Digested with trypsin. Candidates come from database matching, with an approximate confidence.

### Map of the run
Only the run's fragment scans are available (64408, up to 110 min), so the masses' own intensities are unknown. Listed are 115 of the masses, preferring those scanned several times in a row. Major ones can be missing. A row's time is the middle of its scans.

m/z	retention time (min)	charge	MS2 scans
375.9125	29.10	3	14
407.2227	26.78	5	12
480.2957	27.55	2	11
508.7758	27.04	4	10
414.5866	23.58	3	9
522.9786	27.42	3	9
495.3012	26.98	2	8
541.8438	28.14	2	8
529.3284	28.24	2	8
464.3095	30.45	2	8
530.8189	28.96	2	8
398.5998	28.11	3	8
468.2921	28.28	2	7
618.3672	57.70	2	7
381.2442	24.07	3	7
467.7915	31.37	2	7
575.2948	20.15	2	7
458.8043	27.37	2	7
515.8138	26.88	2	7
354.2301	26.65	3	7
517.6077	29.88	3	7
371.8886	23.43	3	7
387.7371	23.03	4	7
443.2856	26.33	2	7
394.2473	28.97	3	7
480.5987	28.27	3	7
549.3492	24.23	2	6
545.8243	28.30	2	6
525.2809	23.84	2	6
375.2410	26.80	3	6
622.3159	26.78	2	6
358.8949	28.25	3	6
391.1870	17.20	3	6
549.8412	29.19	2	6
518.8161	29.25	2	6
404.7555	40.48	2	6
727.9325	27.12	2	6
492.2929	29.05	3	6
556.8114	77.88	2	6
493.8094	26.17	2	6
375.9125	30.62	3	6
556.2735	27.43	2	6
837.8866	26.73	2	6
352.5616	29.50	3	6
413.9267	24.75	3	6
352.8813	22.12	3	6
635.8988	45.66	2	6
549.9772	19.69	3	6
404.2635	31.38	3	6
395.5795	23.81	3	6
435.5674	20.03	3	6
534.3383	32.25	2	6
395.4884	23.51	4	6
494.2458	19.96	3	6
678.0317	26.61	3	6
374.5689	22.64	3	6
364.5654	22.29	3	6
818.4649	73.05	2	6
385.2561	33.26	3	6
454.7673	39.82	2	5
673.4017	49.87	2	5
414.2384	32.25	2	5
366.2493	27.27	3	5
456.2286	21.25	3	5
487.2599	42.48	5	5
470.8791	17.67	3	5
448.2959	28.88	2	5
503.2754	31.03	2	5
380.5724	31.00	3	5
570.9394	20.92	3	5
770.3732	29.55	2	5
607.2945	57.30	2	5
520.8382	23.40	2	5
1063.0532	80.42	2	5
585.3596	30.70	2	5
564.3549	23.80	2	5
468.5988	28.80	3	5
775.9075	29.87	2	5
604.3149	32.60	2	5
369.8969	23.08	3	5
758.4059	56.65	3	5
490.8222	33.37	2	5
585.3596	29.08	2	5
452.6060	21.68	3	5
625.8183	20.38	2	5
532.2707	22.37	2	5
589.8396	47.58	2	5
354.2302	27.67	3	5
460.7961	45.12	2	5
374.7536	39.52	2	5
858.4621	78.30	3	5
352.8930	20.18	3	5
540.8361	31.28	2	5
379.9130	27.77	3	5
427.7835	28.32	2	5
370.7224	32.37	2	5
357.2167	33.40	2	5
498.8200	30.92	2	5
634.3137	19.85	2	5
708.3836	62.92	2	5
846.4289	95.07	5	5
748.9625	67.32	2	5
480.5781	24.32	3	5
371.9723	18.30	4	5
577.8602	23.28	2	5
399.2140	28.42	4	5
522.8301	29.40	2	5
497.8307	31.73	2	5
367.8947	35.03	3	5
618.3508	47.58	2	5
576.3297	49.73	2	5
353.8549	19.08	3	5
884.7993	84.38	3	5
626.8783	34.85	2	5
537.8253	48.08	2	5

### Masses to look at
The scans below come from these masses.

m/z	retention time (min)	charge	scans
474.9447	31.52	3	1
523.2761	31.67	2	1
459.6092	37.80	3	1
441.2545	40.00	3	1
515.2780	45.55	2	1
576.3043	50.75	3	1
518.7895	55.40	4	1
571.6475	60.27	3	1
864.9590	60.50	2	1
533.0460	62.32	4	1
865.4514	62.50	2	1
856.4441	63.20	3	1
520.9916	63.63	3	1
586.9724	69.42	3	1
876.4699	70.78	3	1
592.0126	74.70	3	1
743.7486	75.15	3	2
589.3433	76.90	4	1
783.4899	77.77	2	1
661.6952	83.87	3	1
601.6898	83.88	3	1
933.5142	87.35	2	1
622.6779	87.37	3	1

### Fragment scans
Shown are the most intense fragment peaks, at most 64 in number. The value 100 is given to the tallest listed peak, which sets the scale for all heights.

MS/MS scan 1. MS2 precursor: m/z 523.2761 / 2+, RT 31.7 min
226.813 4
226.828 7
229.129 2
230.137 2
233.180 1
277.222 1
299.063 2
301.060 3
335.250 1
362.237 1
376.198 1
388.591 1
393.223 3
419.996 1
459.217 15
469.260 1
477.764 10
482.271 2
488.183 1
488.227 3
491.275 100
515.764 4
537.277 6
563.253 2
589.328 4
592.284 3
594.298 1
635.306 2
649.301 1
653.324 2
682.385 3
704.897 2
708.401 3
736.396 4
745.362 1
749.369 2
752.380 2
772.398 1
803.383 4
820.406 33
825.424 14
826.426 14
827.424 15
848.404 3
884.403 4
Assignments:
y2-17 229.129
b1 362.237
y3-17 376.198
y3 393.223
prec-64^2 491.275
y5 537.277
b4-64 589.328
b4-18 635.306
b4 653.324
b5-64 736.396
Sequence: (tmtpro)-GM(ox)GSFAR 90%

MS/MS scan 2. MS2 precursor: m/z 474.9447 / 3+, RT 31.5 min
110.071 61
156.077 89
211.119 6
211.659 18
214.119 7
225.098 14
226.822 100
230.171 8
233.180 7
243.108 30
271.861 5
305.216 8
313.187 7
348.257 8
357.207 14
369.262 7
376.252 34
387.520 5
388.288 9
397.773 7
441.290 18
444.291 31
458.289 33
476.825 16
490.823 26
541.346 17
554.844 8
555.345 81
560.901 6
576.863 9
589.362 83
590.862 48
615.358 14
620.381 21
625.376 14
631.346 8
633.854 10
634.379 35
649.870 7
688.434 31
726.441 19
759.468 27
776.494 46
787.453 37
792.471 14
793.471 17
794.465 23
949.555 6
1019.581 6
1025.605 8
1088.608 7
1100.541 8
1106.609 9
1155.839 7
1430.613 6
Assignments:
imm(H) 110.071
y1 156.077
y2-18 225.098
y2 243.108
intact tag 305.216
b1^2 369.262
b2^2 397.773
b3^2 441.290
b4^2 490.823
b5^2 555.345
b6^2 590.862
b7-18^2 625.376
b7^2 634.379
Sequence: (tmtpro)-K(tmtpro)GSVEASH 99%

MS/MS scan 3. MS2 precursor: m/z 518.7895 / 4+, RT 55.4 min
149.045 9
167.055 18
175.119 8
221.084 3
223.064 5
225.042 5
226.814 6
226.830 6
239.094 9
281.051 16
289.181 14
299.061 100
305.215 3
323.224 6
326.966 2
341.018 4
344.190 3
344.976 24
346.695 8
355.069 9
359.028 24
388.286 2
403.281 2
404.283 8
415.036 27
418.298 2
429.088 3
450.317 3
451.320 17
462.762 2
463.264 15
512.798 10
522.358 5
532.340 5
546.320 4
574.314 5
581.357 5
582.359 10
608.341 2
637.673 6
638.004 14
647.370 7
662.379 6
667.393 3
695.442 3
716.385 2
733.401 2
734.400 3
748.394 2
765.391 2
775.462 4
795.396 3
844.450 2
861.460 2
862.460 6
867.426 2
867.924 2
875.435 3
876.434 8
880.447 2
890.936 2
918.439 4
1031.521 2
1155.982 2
Assignments: none
Sequence: no reliable match

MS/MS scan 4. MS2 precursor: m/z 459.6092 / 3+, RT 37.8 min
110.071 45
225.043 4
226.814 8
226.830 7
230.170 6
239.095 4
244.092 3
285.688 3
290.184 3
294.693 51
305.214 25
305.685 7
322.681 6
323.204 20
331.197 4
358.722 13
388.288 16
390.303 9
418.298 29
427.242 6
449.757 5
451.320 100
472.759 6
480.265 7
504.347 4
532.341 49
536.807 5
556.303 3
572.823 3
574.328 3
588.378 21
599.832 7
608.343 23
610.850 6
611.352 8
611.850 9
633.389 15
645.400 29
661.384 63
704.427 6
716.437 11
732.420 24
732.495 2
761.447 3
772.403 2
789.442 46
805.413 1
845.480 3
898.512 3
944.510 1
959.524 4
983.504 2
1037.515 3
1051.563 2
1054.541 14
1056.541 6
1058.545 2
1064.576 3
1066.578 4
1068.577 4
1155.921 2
Assignments:
imm(H) 110.071
int. NE 244.092
y2^2 294.693
intact tag 305.214
y3^2 323.204
y4^2 358.722
a1 390.303
b1 418.298
y1 451.320
y6^2 480.265
a2 504.347
b2 532.341
y2 588.378
a3 633.389
y3 645.400
b3 661.384
a4 704.427
y4 716.437
b4 732.420
a5 761.447
b5 789.442
y5 845.480
y6 959.524
Sequence: (tmtpro)-LNEAGHK(tmtpro) 99%

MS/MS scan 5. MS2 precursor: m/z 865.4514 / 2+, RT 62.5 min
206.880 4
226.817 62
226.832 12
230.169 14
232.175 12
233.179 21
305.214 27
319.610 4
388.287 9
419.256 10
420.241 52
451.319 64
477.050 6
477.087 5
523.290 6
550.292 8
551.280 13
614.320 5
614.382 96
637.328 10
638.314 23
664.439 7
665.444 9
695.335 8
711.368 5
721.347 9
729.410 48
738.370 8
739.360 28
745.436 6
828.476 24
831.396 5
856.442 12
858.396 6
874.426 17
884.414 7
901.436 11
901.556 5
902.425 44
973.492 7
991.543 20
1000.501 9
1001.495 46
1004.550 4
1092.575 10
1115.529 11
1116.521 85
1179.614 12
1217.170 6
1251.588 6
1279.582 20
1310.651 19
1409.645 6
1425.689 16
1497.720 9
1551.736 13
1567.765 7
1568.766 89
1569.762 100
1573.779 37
Assignments:
intact tag 305.214
b1 420.241
y1 451.319
a2 523.290
b2 551.280
y2 614.382
b3 638.314
a4 711.368
b4-18 721.347
y3 729.410
b4 739.360
y4 828.476
prec-18^2 856.442
a5 874.426
b5-18 884.414
b5 902.425
a6 973.492
y5 991.543
b6 1001.495
b7 1116.521
y7 1179.614
a8 1251.588
b8 1279.582
y8 1310.651
Sequence: (tmtpro)-N(deam)MSTYVDYK(tmtpro) 99%

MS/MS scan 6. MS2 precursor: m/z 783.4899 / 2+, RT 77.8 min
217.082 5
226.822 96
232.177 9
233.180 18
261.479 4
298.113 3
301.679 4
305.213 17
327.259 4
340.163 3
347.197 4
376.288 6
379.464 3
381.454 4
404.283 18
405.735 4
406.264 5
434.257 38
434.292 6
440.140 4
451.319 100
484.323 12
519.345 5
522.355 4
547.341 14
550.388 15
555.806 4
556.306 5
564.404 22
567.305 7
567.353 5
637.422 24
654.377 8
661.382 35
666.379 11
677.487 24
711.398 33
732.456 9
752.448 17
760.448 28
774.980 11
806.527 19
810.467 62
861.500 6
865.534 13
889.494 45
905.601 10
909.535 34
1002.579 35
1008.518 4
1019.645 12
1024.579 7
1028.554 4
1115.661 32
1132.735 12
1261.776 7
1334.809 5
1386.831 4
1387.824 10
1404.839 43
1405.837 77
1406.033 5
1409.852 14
Assignments:
intact tag 305.213
a1 406.264
b1 434.257
y1-17 434.292
y1 451.319
a2 519.345
b2 547.341
y2 564.404
b3 661.382
y3 677.487
a4 732.456
b4 760.448
prec-17^2 774.980
y4 806.527
a5 861.500
b5 889.494
y5 905.601
b6 1002.579
y6 1019.645
b7 1115.661
y7 1132.735
Sequence: (tmtpro)-ELNVELLK(tmtpro) 99%

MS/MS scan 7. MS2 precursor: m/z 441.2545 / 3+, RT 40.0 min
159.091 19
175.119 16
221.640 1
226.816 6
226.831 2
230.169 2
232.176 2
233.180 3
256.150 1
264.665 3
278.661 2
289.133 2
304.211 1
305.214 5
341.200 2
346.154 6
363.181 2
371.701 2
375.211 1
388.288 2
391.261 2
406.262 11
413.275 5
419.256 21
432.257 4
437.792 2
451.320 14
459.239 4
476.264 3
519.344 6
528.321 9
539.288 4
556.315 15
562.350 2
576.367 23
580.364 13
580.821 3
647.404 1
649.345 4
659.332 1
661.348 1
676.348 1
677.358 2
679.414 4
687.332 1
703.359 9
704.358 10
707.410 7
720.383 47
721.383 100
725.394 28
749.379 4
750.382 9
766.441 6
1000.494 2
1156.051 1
Assignments: none
Sequence: none found

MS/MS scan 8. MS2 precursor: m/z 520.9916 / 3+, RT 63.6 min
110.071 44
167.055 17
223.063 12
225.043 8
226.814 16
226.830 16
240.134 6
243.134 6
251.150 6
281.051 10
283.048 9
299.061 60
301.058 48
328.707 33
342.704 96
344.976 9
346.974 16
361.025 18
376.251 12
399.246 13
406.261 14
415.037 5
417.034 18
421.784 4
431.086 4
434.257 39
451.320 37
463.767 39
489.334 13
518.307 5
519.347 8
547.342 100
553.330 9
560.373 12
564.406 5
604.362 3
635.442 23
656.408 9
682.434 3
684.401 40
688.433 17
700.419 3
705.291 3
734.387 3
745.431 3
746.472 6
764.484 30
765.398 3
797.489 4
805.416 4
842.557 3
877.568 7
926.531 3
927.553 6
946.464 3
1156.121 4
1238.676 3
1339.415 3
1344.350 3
Assignments:
imm(H) 110.071
int. IE 243.134
int. IH 251.150
b3^2 342.704
b4^2 399.246
a1 406.261
b1 434.257
y1 451.320
b5^2 463.767
a2 519.347
b2 547.342
y3 635.442
a3 656.408
b3 684.401
y4-18 746.472
y4 764.484
b4 797.489
y5 877.568
b5 926.531
Sequence: (tmtpro)-EIHIEIAK(tmtpro) 98%

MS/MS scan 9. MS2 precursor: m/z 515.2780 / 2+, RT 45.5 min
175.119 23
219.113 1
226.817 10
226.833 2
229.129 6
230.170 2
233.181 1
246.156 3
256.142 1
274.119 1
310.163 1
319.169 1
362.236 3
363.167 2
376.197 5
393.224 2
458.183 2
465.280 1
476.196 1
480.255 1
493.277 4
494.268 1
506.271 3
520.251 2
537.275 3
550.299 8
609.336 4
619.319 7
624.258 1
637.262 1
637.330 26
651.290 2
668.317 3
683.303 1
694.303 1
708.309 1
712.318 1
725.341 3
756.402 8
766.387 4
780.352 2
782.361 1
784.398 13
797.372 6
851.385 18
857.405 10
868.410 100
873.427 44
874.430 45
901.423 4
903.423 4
Relative to scan 1, the neutral mass is about 16.00 Da lighter. Shared peaks include that scan's b1, y3 and y5. Shifted by that mass: that scan's b4 to 637.330.
Assignments:
y1 175.119
y2-17 229.129
y2 246.156
b1 362.236
int. GSFA 363.167
y3-17 376.197
y3 393.224
a2 465.280
y4 480.255
b2 493.277
prec-18^2 506.271
y5-17 520.251
y5 537.275
b3 550.299
a4 609.336
b4-18 619.319
b4 637.330
y6-17 651.290
y6 668.317
a5 756.402
b5-18 766.387
b5 784.398
Sequence: (tmtpro)-GMGSFAR 99%

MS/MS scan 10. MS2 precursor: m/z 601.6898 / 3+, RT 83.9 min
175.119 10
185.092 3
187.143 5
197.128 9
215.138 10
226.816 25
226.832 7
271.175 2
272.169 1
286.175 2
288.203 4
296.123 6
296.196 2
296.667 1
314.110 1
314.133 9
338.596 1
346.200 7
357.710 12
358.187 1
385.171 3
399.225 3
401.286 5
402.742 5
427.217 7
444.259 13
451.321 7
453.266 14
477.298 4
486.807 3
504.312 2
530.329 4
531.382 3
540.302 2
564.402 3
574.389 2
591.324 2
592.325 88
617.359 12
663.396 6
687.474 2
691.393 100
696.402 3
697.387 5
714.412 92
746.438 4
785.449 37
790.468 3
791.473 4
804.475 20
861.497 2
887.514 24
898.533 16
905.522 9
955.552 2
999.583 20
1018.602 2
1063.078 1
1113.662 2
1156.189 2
Assignments:
y1 175.119
int. PS 185.092
int. IT-28 187.143
int. IT-18 197.128
int. IT 215.138
y2-17 271.175
int. TLA 286.175
y2 288.203
int. PSE-18 296.123
int. PSE 314.133
y6^2 357.710
int. APSE 385.171
int. ADVI 399.225
y3 401.286
int. PSEI 427.217
b2 477.298
y4 530.329
int. PSEIL 540.302
b3 592.325
y5 617.359
a4 663.396
b4 691.393
y6-18 696.402
y6-17 697.387
y6 714.412
y7 785.449
b5 804.475
b6-18 887.514
y8 898.533
b6 905.522
y9 999.583
b7 1018.602
Sequence: (tmtpro)-TADVITLAPSEILR 99%

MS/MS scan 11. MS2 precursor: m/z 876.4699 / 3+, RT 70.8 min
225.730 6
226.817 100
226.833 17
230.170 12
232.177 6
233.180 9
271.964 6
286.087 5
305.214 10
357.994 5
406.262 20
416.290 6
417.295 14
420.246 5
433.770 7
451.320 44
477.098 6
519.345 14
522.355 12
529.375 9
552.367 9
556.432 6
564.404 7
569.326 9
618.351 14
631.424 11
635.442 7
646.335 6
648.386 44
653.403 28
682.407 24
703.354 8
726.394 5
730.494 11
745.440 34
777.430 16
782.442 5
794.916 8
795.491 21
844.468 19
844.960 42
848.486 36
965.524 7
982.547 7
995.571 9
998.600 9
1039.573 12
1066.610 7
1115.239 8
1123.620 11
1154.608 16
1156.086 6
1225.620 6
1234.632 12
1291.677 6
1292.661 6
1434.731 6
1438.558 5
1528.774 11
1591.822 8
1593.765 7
Assignments:
intact tag 305.214
b1 406.262
y1 451.320
y2 522.355
b2 569.326
y9^2 646.335
y3 653.403
b3 682.407
y10^2 703.354
y4 782.442
b12^2 794.916
b4 795.491
y6-17 965.524
y6 982.547
b6 995.571
y7 1039.573
b7 1066.610
b8 1123.620
y8 1154.608
y9 1291.677
Sequence: (tmtpro)-TYIIAEAGVNHN(deam)GSLEMAK(tmtpro) 99%

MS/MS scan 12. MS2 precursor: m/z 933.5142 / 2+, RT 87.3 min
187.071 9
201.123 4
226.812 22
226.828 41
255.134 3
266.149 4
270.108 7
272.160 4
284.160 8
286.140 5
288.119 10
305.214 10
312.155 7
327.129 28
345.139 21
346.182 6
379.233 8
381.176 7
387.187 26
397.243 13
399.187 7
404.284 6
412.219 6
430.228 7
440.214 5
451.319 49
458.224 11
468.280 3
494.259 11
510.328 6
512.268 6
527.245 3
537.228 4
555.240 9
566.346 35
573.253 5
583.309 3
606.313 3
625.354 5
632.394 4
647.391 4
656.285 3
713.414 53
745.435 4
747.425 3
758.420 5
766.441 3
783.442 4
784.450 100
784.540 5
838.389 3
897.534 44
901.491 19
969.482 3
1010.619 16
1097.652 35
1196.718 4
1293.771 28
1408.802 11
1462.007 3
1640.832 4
Assignments:
b2 187.071
int. SL 201.123
int. PVS-18 266.149
b3-18 270.108
int. TGI 272.160
int. PVS 284.160
int. GID 286.140
b3 288.119
intact tag 305.214
int. DPV 312.155
b4-18 327.129
b4 345.139
int. TGID 387.187
int. PVSL 397.243
int. DPVS 399.187
a5 430.228
b5-18 440.214
y1 451.319
b5 458.224
int. PVSLI 510.328
b6-18 555.240
y2 566.346
b6 573.253
y9^2 647.391
y3 713.414
y4-18 766.441
y4 784.450
b9-18 838.389
y5 897.534
b10 969.482
y6 1010.619
y7 1097.652
y8 1196.718
y9 1293.771
y10 1408.802
Sequence: DATGIDPVSLIAFDK(tmtpro) 99%

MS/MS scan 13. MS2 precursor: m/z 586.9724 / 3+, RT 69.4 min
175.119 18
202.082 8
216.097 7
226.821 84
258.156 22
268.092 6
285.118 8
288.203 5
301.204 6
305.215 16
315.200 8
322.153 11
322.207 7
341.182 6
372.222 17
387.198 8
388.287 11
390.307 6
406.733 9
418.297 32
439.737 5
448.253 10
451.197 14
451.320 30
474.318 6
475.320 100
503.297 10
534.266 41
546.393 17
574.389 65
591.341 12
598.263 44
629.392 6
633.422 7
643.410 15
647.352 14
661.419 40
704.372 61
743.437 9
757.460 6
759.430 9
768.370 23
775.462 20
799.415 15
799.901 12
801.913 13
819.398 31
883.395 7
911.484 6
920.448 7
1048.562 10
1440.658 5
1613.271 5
Assignments:
y1 175.119
int. SN 202.082
int. NT 216.097
y2-64 258.156
intact tag 305.215
y2 322.153
y3-64 387.198
a1 390.307
b1 418.297
y3 451.197
b2 475.320
y4-64 534.266
a3 546.393
b3 574.389
y4 598.263
a4 633.422
b4-18 643.410
y5-64 647.352
b4 661.419
y6-64 704.372
b5-18 757.460
y6 768.370
b5 775.462
y7-64 819.398
y7 883.395
y8-64 920.448
b8 1048.562
Sequence: (tmtpro)-LGVSNTDGLFEM(ox)R 99%

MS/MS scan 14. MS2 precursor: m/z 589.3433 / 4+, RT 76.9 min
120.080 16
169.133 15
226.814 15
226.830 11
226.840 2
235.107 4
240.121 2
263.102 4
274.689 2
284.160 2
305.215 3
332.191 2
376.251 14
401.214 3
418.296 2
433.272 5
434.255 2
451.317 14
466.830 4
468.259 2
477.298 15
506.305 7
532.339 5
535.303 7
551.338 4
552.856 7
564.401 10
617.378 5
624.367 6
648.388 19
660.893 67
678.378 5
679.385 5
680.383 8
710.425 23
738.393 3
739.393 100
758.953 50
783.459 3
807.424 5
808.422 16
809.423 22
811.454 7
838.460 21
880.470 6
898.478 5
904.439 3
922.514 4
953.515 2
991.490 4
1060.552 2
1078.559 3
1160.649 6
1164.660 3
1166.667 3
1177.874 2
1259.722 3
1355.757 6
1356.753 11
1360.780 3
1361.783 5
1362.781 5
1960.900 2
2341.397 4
Assignments:
imm(F) 120.080
int. FD-28 235.107
int. FD 263.102
int. PVS 284.160
intact tag 305.215
b1 376.251
y1 451.317
y5^2 466.830
b2 477.298
y11^3 506.305
y7^2 552.856
y2 564.401
y8^2 617.378
b3 624.367
y9^2 660.893
y10^2 710.425
b4 739.393
y11^2 758.953
b5 838.460
Sequence: (tmtpro)-ATFDVPVSEGDRLVLK(tmtpro) 99%

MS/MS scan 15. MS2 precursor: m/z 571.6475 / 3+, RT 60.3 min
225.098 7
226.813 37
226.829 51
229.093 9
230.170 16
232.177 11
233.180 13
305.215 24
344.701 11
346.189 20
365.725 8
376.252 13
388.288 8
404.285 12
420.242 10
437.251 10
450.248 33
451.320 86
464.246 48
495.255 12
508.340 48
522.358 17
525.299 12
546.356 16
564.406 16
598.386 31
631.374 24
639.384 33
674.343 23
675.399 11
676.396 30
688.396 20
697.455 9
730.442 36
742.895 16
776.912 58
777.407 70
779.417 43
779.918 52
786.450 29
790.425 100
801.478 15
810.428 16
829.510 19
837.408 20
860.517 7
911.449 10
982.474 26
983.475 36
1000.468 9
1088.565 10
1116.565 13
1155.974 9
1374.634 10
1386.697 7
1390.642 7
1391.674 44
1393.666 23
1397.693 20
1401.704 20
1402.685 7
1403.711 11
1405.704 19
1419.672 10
Assignments:
intact tag 305.215
b1 376.252
y1 451.320
b6^2 464.246
y2 508.340
b3 546.356
y3 639.384
b4 675.399
y4 786.450
b5 790.425
Sequence: (tmtpro)-AGLEDHFMGK(tmtpro) 99%

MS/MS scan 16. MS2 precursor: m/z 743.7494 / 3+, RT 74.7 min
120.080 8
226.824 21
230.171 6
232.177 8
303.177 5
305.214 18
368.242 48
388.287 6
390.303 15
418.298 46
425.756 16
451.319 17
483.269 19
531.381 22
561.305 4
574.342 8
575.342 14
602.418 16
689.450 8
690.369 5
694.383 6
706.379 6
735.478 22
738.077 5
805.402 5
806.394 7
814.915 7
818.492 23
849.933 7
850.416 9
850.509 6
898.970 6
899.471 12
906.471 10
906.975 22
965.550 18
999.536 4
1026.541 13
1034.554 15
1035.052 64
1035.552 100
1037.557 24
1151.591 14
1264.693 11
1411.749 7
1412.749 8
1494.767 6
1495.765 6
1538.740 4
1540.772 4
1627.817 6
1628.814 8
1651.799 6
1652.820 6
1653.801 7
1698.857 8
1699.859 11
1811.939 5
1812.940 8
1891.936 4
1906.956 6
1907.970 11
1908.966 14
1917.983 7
Assignments:
imm(F) 120.080
intact tag 305.214
y3^2 368.242
a1 390.303
b1 418.298
y4^2 425.756
y1 451.319
y5^2 483.269
b2 531.381
b3 602.418
b4 689.450
y9^2 706.379
y3 735.478
prec-17^3 738.077
y11-18^2 805.402
b5 818.492
y12^2 849.933
y4 850.509
y13^2 906.471
y13^2 M+1 906.975
y7 1151.591
y9 1411.749
y9 M+1 1412.749
b11 1494.767
b11 M+1 1495.765
y11 1627.817
y11 M+1 1628.814
y12 1698.857
y12 M+1 1699.859
y13 1811.939
y13 M+1 1812.940
Sequence: (tmtpro)-IIASEFLADDDQRK(tmtpro) 99%

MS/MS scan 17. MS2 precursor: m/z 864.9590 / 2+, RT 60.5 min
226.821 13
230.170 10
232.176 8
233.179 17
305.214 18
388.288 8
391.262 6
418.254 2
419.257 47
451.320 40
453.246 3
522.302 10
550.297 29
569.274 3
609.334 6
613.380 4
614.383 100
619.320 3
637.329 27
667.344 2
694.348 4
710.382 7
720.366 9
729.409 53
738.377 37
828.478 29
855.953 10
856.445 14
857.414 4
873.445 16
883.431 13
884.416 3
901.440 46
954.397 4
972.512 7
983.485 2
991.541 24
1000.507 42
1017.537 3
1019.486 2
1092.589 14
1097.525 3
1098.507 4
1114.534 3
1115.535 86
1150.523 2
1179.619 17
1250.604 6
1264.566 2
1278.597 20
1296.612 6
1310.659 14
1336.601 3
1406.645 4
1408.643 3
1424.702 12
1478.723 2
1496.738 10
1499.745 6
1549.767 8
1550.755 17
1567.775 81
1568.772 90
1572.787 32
Relative to scan 5, the neutral mass is about 0.98 Da lighter. The peaks in common include that scan's y1, y2, y3, y4, y5, y7 and y8. Moved by the same mass: that scan's b1 to 419.257, b2 to 550.297, b3 to 637.329, b4 to 738.377, b5 to 901.440.
Assignments:
intact tag 305.214
a1 391.262
b1 419.257
y1 451.320
a2 522.302
b2 550.297
a3 609.334
y2 614.383
b3-18 619.320
b3 637.329
a4 710.382
b4-18 720.366
y3 729.409
b4 738.377
y4 828.478
prec-18^2 855.953
prec-17^2 856.445
a5 873.445
b5-18 883.431
b5-17 884.416
b5 901.440
a6 972.512
b6-17 983.485
y5 991.541
b6 1000.507
y6 1092.589
b7-18 1097.525
b7-17 1098.507
b7 1115.535
y7 1179.619
a8 1250.604
b8 1278.597
y8 1310.659
Sequence: (tmtpro)-NMSTYVDYK(tmtpro) 99%

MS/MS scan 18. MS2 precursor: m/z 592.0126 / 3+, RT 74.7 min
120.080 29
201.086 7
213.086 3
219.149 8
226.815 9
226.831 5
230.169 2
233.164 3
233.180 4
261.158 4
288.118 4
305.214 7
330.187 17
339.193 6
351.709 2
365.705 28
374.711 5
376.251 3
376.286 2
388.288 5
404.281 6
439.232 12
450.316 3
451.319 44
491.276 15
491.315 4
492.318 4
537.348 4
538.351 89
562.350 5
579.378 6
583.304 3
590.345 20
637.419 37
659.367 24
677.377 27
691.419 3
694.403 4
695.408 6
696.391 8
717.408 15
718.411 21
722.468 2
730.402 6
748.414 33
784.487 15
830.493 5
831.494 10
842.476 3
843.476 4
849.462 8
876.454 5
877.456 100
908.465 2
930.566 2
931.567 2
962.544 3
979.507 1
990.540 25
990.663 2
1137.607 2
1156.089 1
Assignments:
imm(F) 120.080
int. AE 201.086
int. LF-28 233.164
int. LF 261.158
int. SAE 288.118
intact tag 305.214
b1 376.251
y1 451.319
b2 491.276
y2 538.351
a3 562.350
b3 590.345
y3 637.419
b4-18 659.367
b4 677.377
b5-18 730.402
b5 748.414
y4 784.487
a6 849.462
b6 877.456
a7 962.544
b7 990.540
b8 1137.607
Sequence: (tmtpro)-ADVSAELFVSK(tmtpro) 99%

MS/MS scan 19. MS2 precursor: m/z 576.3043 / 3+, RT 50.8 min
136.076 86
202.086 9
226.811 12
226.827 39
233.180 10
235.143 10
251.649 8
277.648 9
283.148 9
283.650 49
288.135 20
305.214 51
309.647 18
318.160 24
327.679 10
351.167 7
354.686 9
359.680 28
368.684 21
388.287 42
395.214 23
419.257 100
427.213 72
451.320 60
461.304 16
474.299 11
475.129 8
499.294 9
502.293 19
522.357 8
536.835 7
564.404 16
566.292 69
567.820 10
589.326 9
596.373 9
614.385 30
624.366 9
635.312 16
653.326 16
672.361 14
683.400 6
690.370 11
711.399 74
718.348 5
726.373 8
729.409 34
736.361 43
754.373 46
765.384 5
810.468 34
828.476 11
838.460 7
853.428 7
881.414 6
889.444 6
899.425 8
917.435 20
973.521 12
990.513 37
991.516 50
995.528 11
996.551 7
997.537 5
Assignments: none
Sequence: no confident match

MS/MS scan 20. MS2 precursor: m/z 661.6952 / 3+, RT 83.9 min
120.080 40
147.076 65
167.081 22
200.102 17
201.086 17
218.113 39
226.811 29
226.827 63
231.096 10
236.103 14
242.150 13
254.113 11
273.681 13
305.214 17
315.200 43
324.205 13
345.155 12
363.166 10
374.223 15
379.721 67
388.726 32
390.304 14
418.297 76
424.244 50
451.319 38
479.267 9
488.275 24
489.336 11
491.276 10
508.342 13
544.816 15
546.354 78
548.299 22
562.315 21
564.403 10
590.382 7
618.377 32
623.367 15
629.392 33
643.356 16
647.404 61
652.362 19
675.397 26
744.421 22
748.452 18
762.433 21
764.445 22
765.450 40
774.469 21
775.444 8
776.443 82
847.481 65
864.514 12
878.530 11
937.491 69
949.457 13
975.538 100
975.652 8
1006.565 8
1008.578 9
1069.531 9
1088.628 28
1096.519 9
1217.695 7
Assignments:
imm(F) 120.080
y1 147.076
y2-18 200.102
y2-17 201.086
y2 218.113
int. TE 231.096
int. QL 242.150
intact tag 305.214
int. QSF-18 345.155
int. QSF 363.166
a1 390.304
b1 418.297
b2 546.354
b3-18 629.392
b3 647.404
a4 748.452
b4 776.443
b5 847.481
b6 975.538
b7 1088.628
Sequence: (tmtpro)-LQTEAQLQSFITTAQ 99%

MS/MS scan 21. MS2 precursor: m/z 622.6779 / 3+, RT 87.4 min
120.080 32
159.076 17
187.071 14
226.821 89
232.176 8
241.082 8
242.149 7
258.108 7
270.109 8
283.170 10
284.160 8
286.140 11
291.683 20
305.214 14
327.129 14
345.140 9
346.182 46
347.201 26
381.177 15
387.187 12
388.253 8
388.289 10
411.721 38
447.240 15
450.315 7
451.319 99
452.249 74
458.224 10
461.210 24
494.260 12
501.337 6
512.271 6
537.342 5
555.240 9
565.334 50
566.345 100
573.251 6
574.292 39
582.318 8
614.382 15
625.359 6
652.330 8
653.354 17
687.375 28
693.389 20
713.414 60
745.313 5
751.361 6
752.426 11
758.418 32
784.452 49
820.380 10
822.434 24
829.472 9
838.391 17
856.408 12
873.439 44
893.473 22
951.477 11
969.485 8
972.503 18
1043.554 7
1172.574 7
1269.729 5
The same neutral mass as scan 12, at another charge and at about the same time. Shared peaks include scan 12's b4, b5, b6, b10, y1, y2, y3 and y4.
Assignments:
imm(F) 120.080
a2 159.076
b2 187.071
b3-18 270.109
int. PVS 284.160
int. GID 286.140
intact tag 305.214
b4-18 327.129
b4 345.140
int. TGID 387.187
y1 451.319
b5 458.224
b6-18 555.240
y2 566.345
b6 573.251
y3 713.414
b8-18 751.361
y4 784.452
b9-18 838.391
b9 856.408
b10-18 951.477
b10 969.485
Sequence: DATGIDPVSLIAFDK(tmtpro) 99%

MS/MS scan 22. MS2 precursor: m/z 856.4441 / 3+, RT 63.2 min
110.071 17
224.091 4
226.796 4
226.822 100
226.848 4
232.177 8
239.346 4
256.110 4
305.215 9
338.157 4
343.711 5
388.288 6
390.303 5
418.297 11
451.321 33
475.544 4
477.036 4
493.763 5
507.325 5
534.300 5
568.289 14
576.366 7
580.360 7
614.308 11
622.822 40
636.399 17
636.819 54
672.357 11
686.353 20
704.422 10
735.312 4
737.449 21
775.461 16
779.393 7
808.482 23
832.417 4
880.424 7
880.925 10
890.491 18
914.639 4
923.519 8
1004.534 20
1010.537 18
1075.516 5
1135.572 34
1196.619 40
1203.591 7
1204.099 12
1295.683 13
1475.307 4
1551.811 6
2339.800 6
Assignments:
imm(H) 110.071
intact tag 305.215
a1 390.303
b1 418.297
y1 451.321
b3 576.366
y3 636.399
b9^2 636.819
b10^2 686.353
b4 704.422
y4 737.449
b5 775.461
b11^2 779.393
y5 808.482
b13^2 880.424
b13^2 M+1 880.925
b6 890.491
y6 923.519
b7 1004.534
y7 1010.537
y17^2 1075.516
b8 1135.572
y8 1196.619
y9 1295.683
Sequence: (tmtpro)-LGTQAN(deam)NMHVWSDATGQK(tmtpro) 98%

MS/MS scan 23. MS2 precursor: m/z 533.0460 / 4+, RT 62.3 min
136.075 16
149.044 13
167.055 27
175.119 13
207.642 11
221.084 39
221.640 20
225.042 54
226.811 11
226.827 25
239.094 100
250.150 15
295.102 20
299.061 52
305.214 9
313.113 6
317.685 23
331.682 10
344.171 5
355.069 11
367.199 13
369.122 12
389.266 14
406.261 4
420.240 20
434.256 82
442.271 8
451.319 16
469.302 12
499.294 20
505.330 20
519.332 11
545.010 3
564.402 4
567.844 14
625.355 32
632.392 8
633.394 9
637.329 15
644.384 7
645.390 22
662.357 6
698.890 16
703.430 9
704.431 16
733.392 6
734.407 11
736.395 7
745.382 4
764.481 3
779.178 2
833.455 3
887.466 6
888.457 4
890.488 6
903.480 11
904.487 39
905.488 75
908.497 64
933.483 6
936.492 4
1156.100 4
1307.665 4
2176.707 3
Assignments:
imm(Y) 136.075
y1 175.119
b1^2 221.640
b2^2 250.150
intact tag 305.214
b3^2 331.682
b4^2 367.199
y4^2 389.266
b1 442.271
b2 499.294
y7^2 567.844
y8^2 625.355
b3 662.357
y9^2 698.890
b4 733.392
y10^2 734.407
Sequence: (tmtpro)-HGYAFN(deam)ELDLGK(tmtpro)R 98%

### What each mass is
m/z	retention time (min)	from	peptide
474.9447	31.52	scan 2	(tmtpro)-K(tmtpro)GSVEASH
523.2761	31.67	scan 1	(tmtpro)-GM(ox)GSFAR
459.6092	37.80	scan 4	(tmtpro)-LNEAGHK(tmtpro)
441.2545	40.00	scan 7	no label
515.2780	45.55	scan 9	(tmtpro)-GMGSFAR
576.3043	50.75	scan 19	no label
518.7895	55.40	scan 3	no label
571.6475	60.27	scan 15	(tmtpro)-AGLEDHFMGK(tmtpro)
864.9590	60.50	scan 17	(tmtpro)-NMSTYVDYK(tmtpro)
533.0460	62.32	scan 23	(tmtpro)-HGYAFN(deam)ELDLGK(tmtpro)R
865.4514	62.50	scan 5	(tmtpro)-N(deam)MSTYVDYK(tmtpro)
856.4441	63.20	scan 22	(tmtpro)-LGTQAN(deam)NMHVWSDATGQK(tmtpro)
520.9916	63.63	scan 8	(tmtpro)-EIHIEIAK(tmtpro)
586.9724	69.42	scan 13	(tmtpro)-LGVSNTDGLFEM(ox)R
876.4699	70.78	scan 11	(tmtpro)-TYIIAEAGVNHN(deam)GSLEMAK(tmtpro)
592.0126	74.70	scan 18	(tmtpro)-ADVSAELFVSK(tmtpro)
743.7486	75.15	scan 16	(tmtpro)-IIASEFLADDDQRK(tmtpro)
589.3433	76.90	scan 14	(tmtpro)-ATFDVPVSEGDRLVLK(tmtpro)
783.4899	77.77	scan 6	(tmtpro)-ELNVELLK(tmtpro)
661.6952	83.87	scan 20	(tmtpro)-LQTEAQLQSFITTAQ
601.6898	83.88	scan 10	(tmtpro)-TADVITLAPSEILR
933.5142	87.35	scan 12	DATGIDPVSLIAFDK(tmtpro)
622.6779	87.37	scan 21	DATGIDPVSLIAFDK(tmtpro)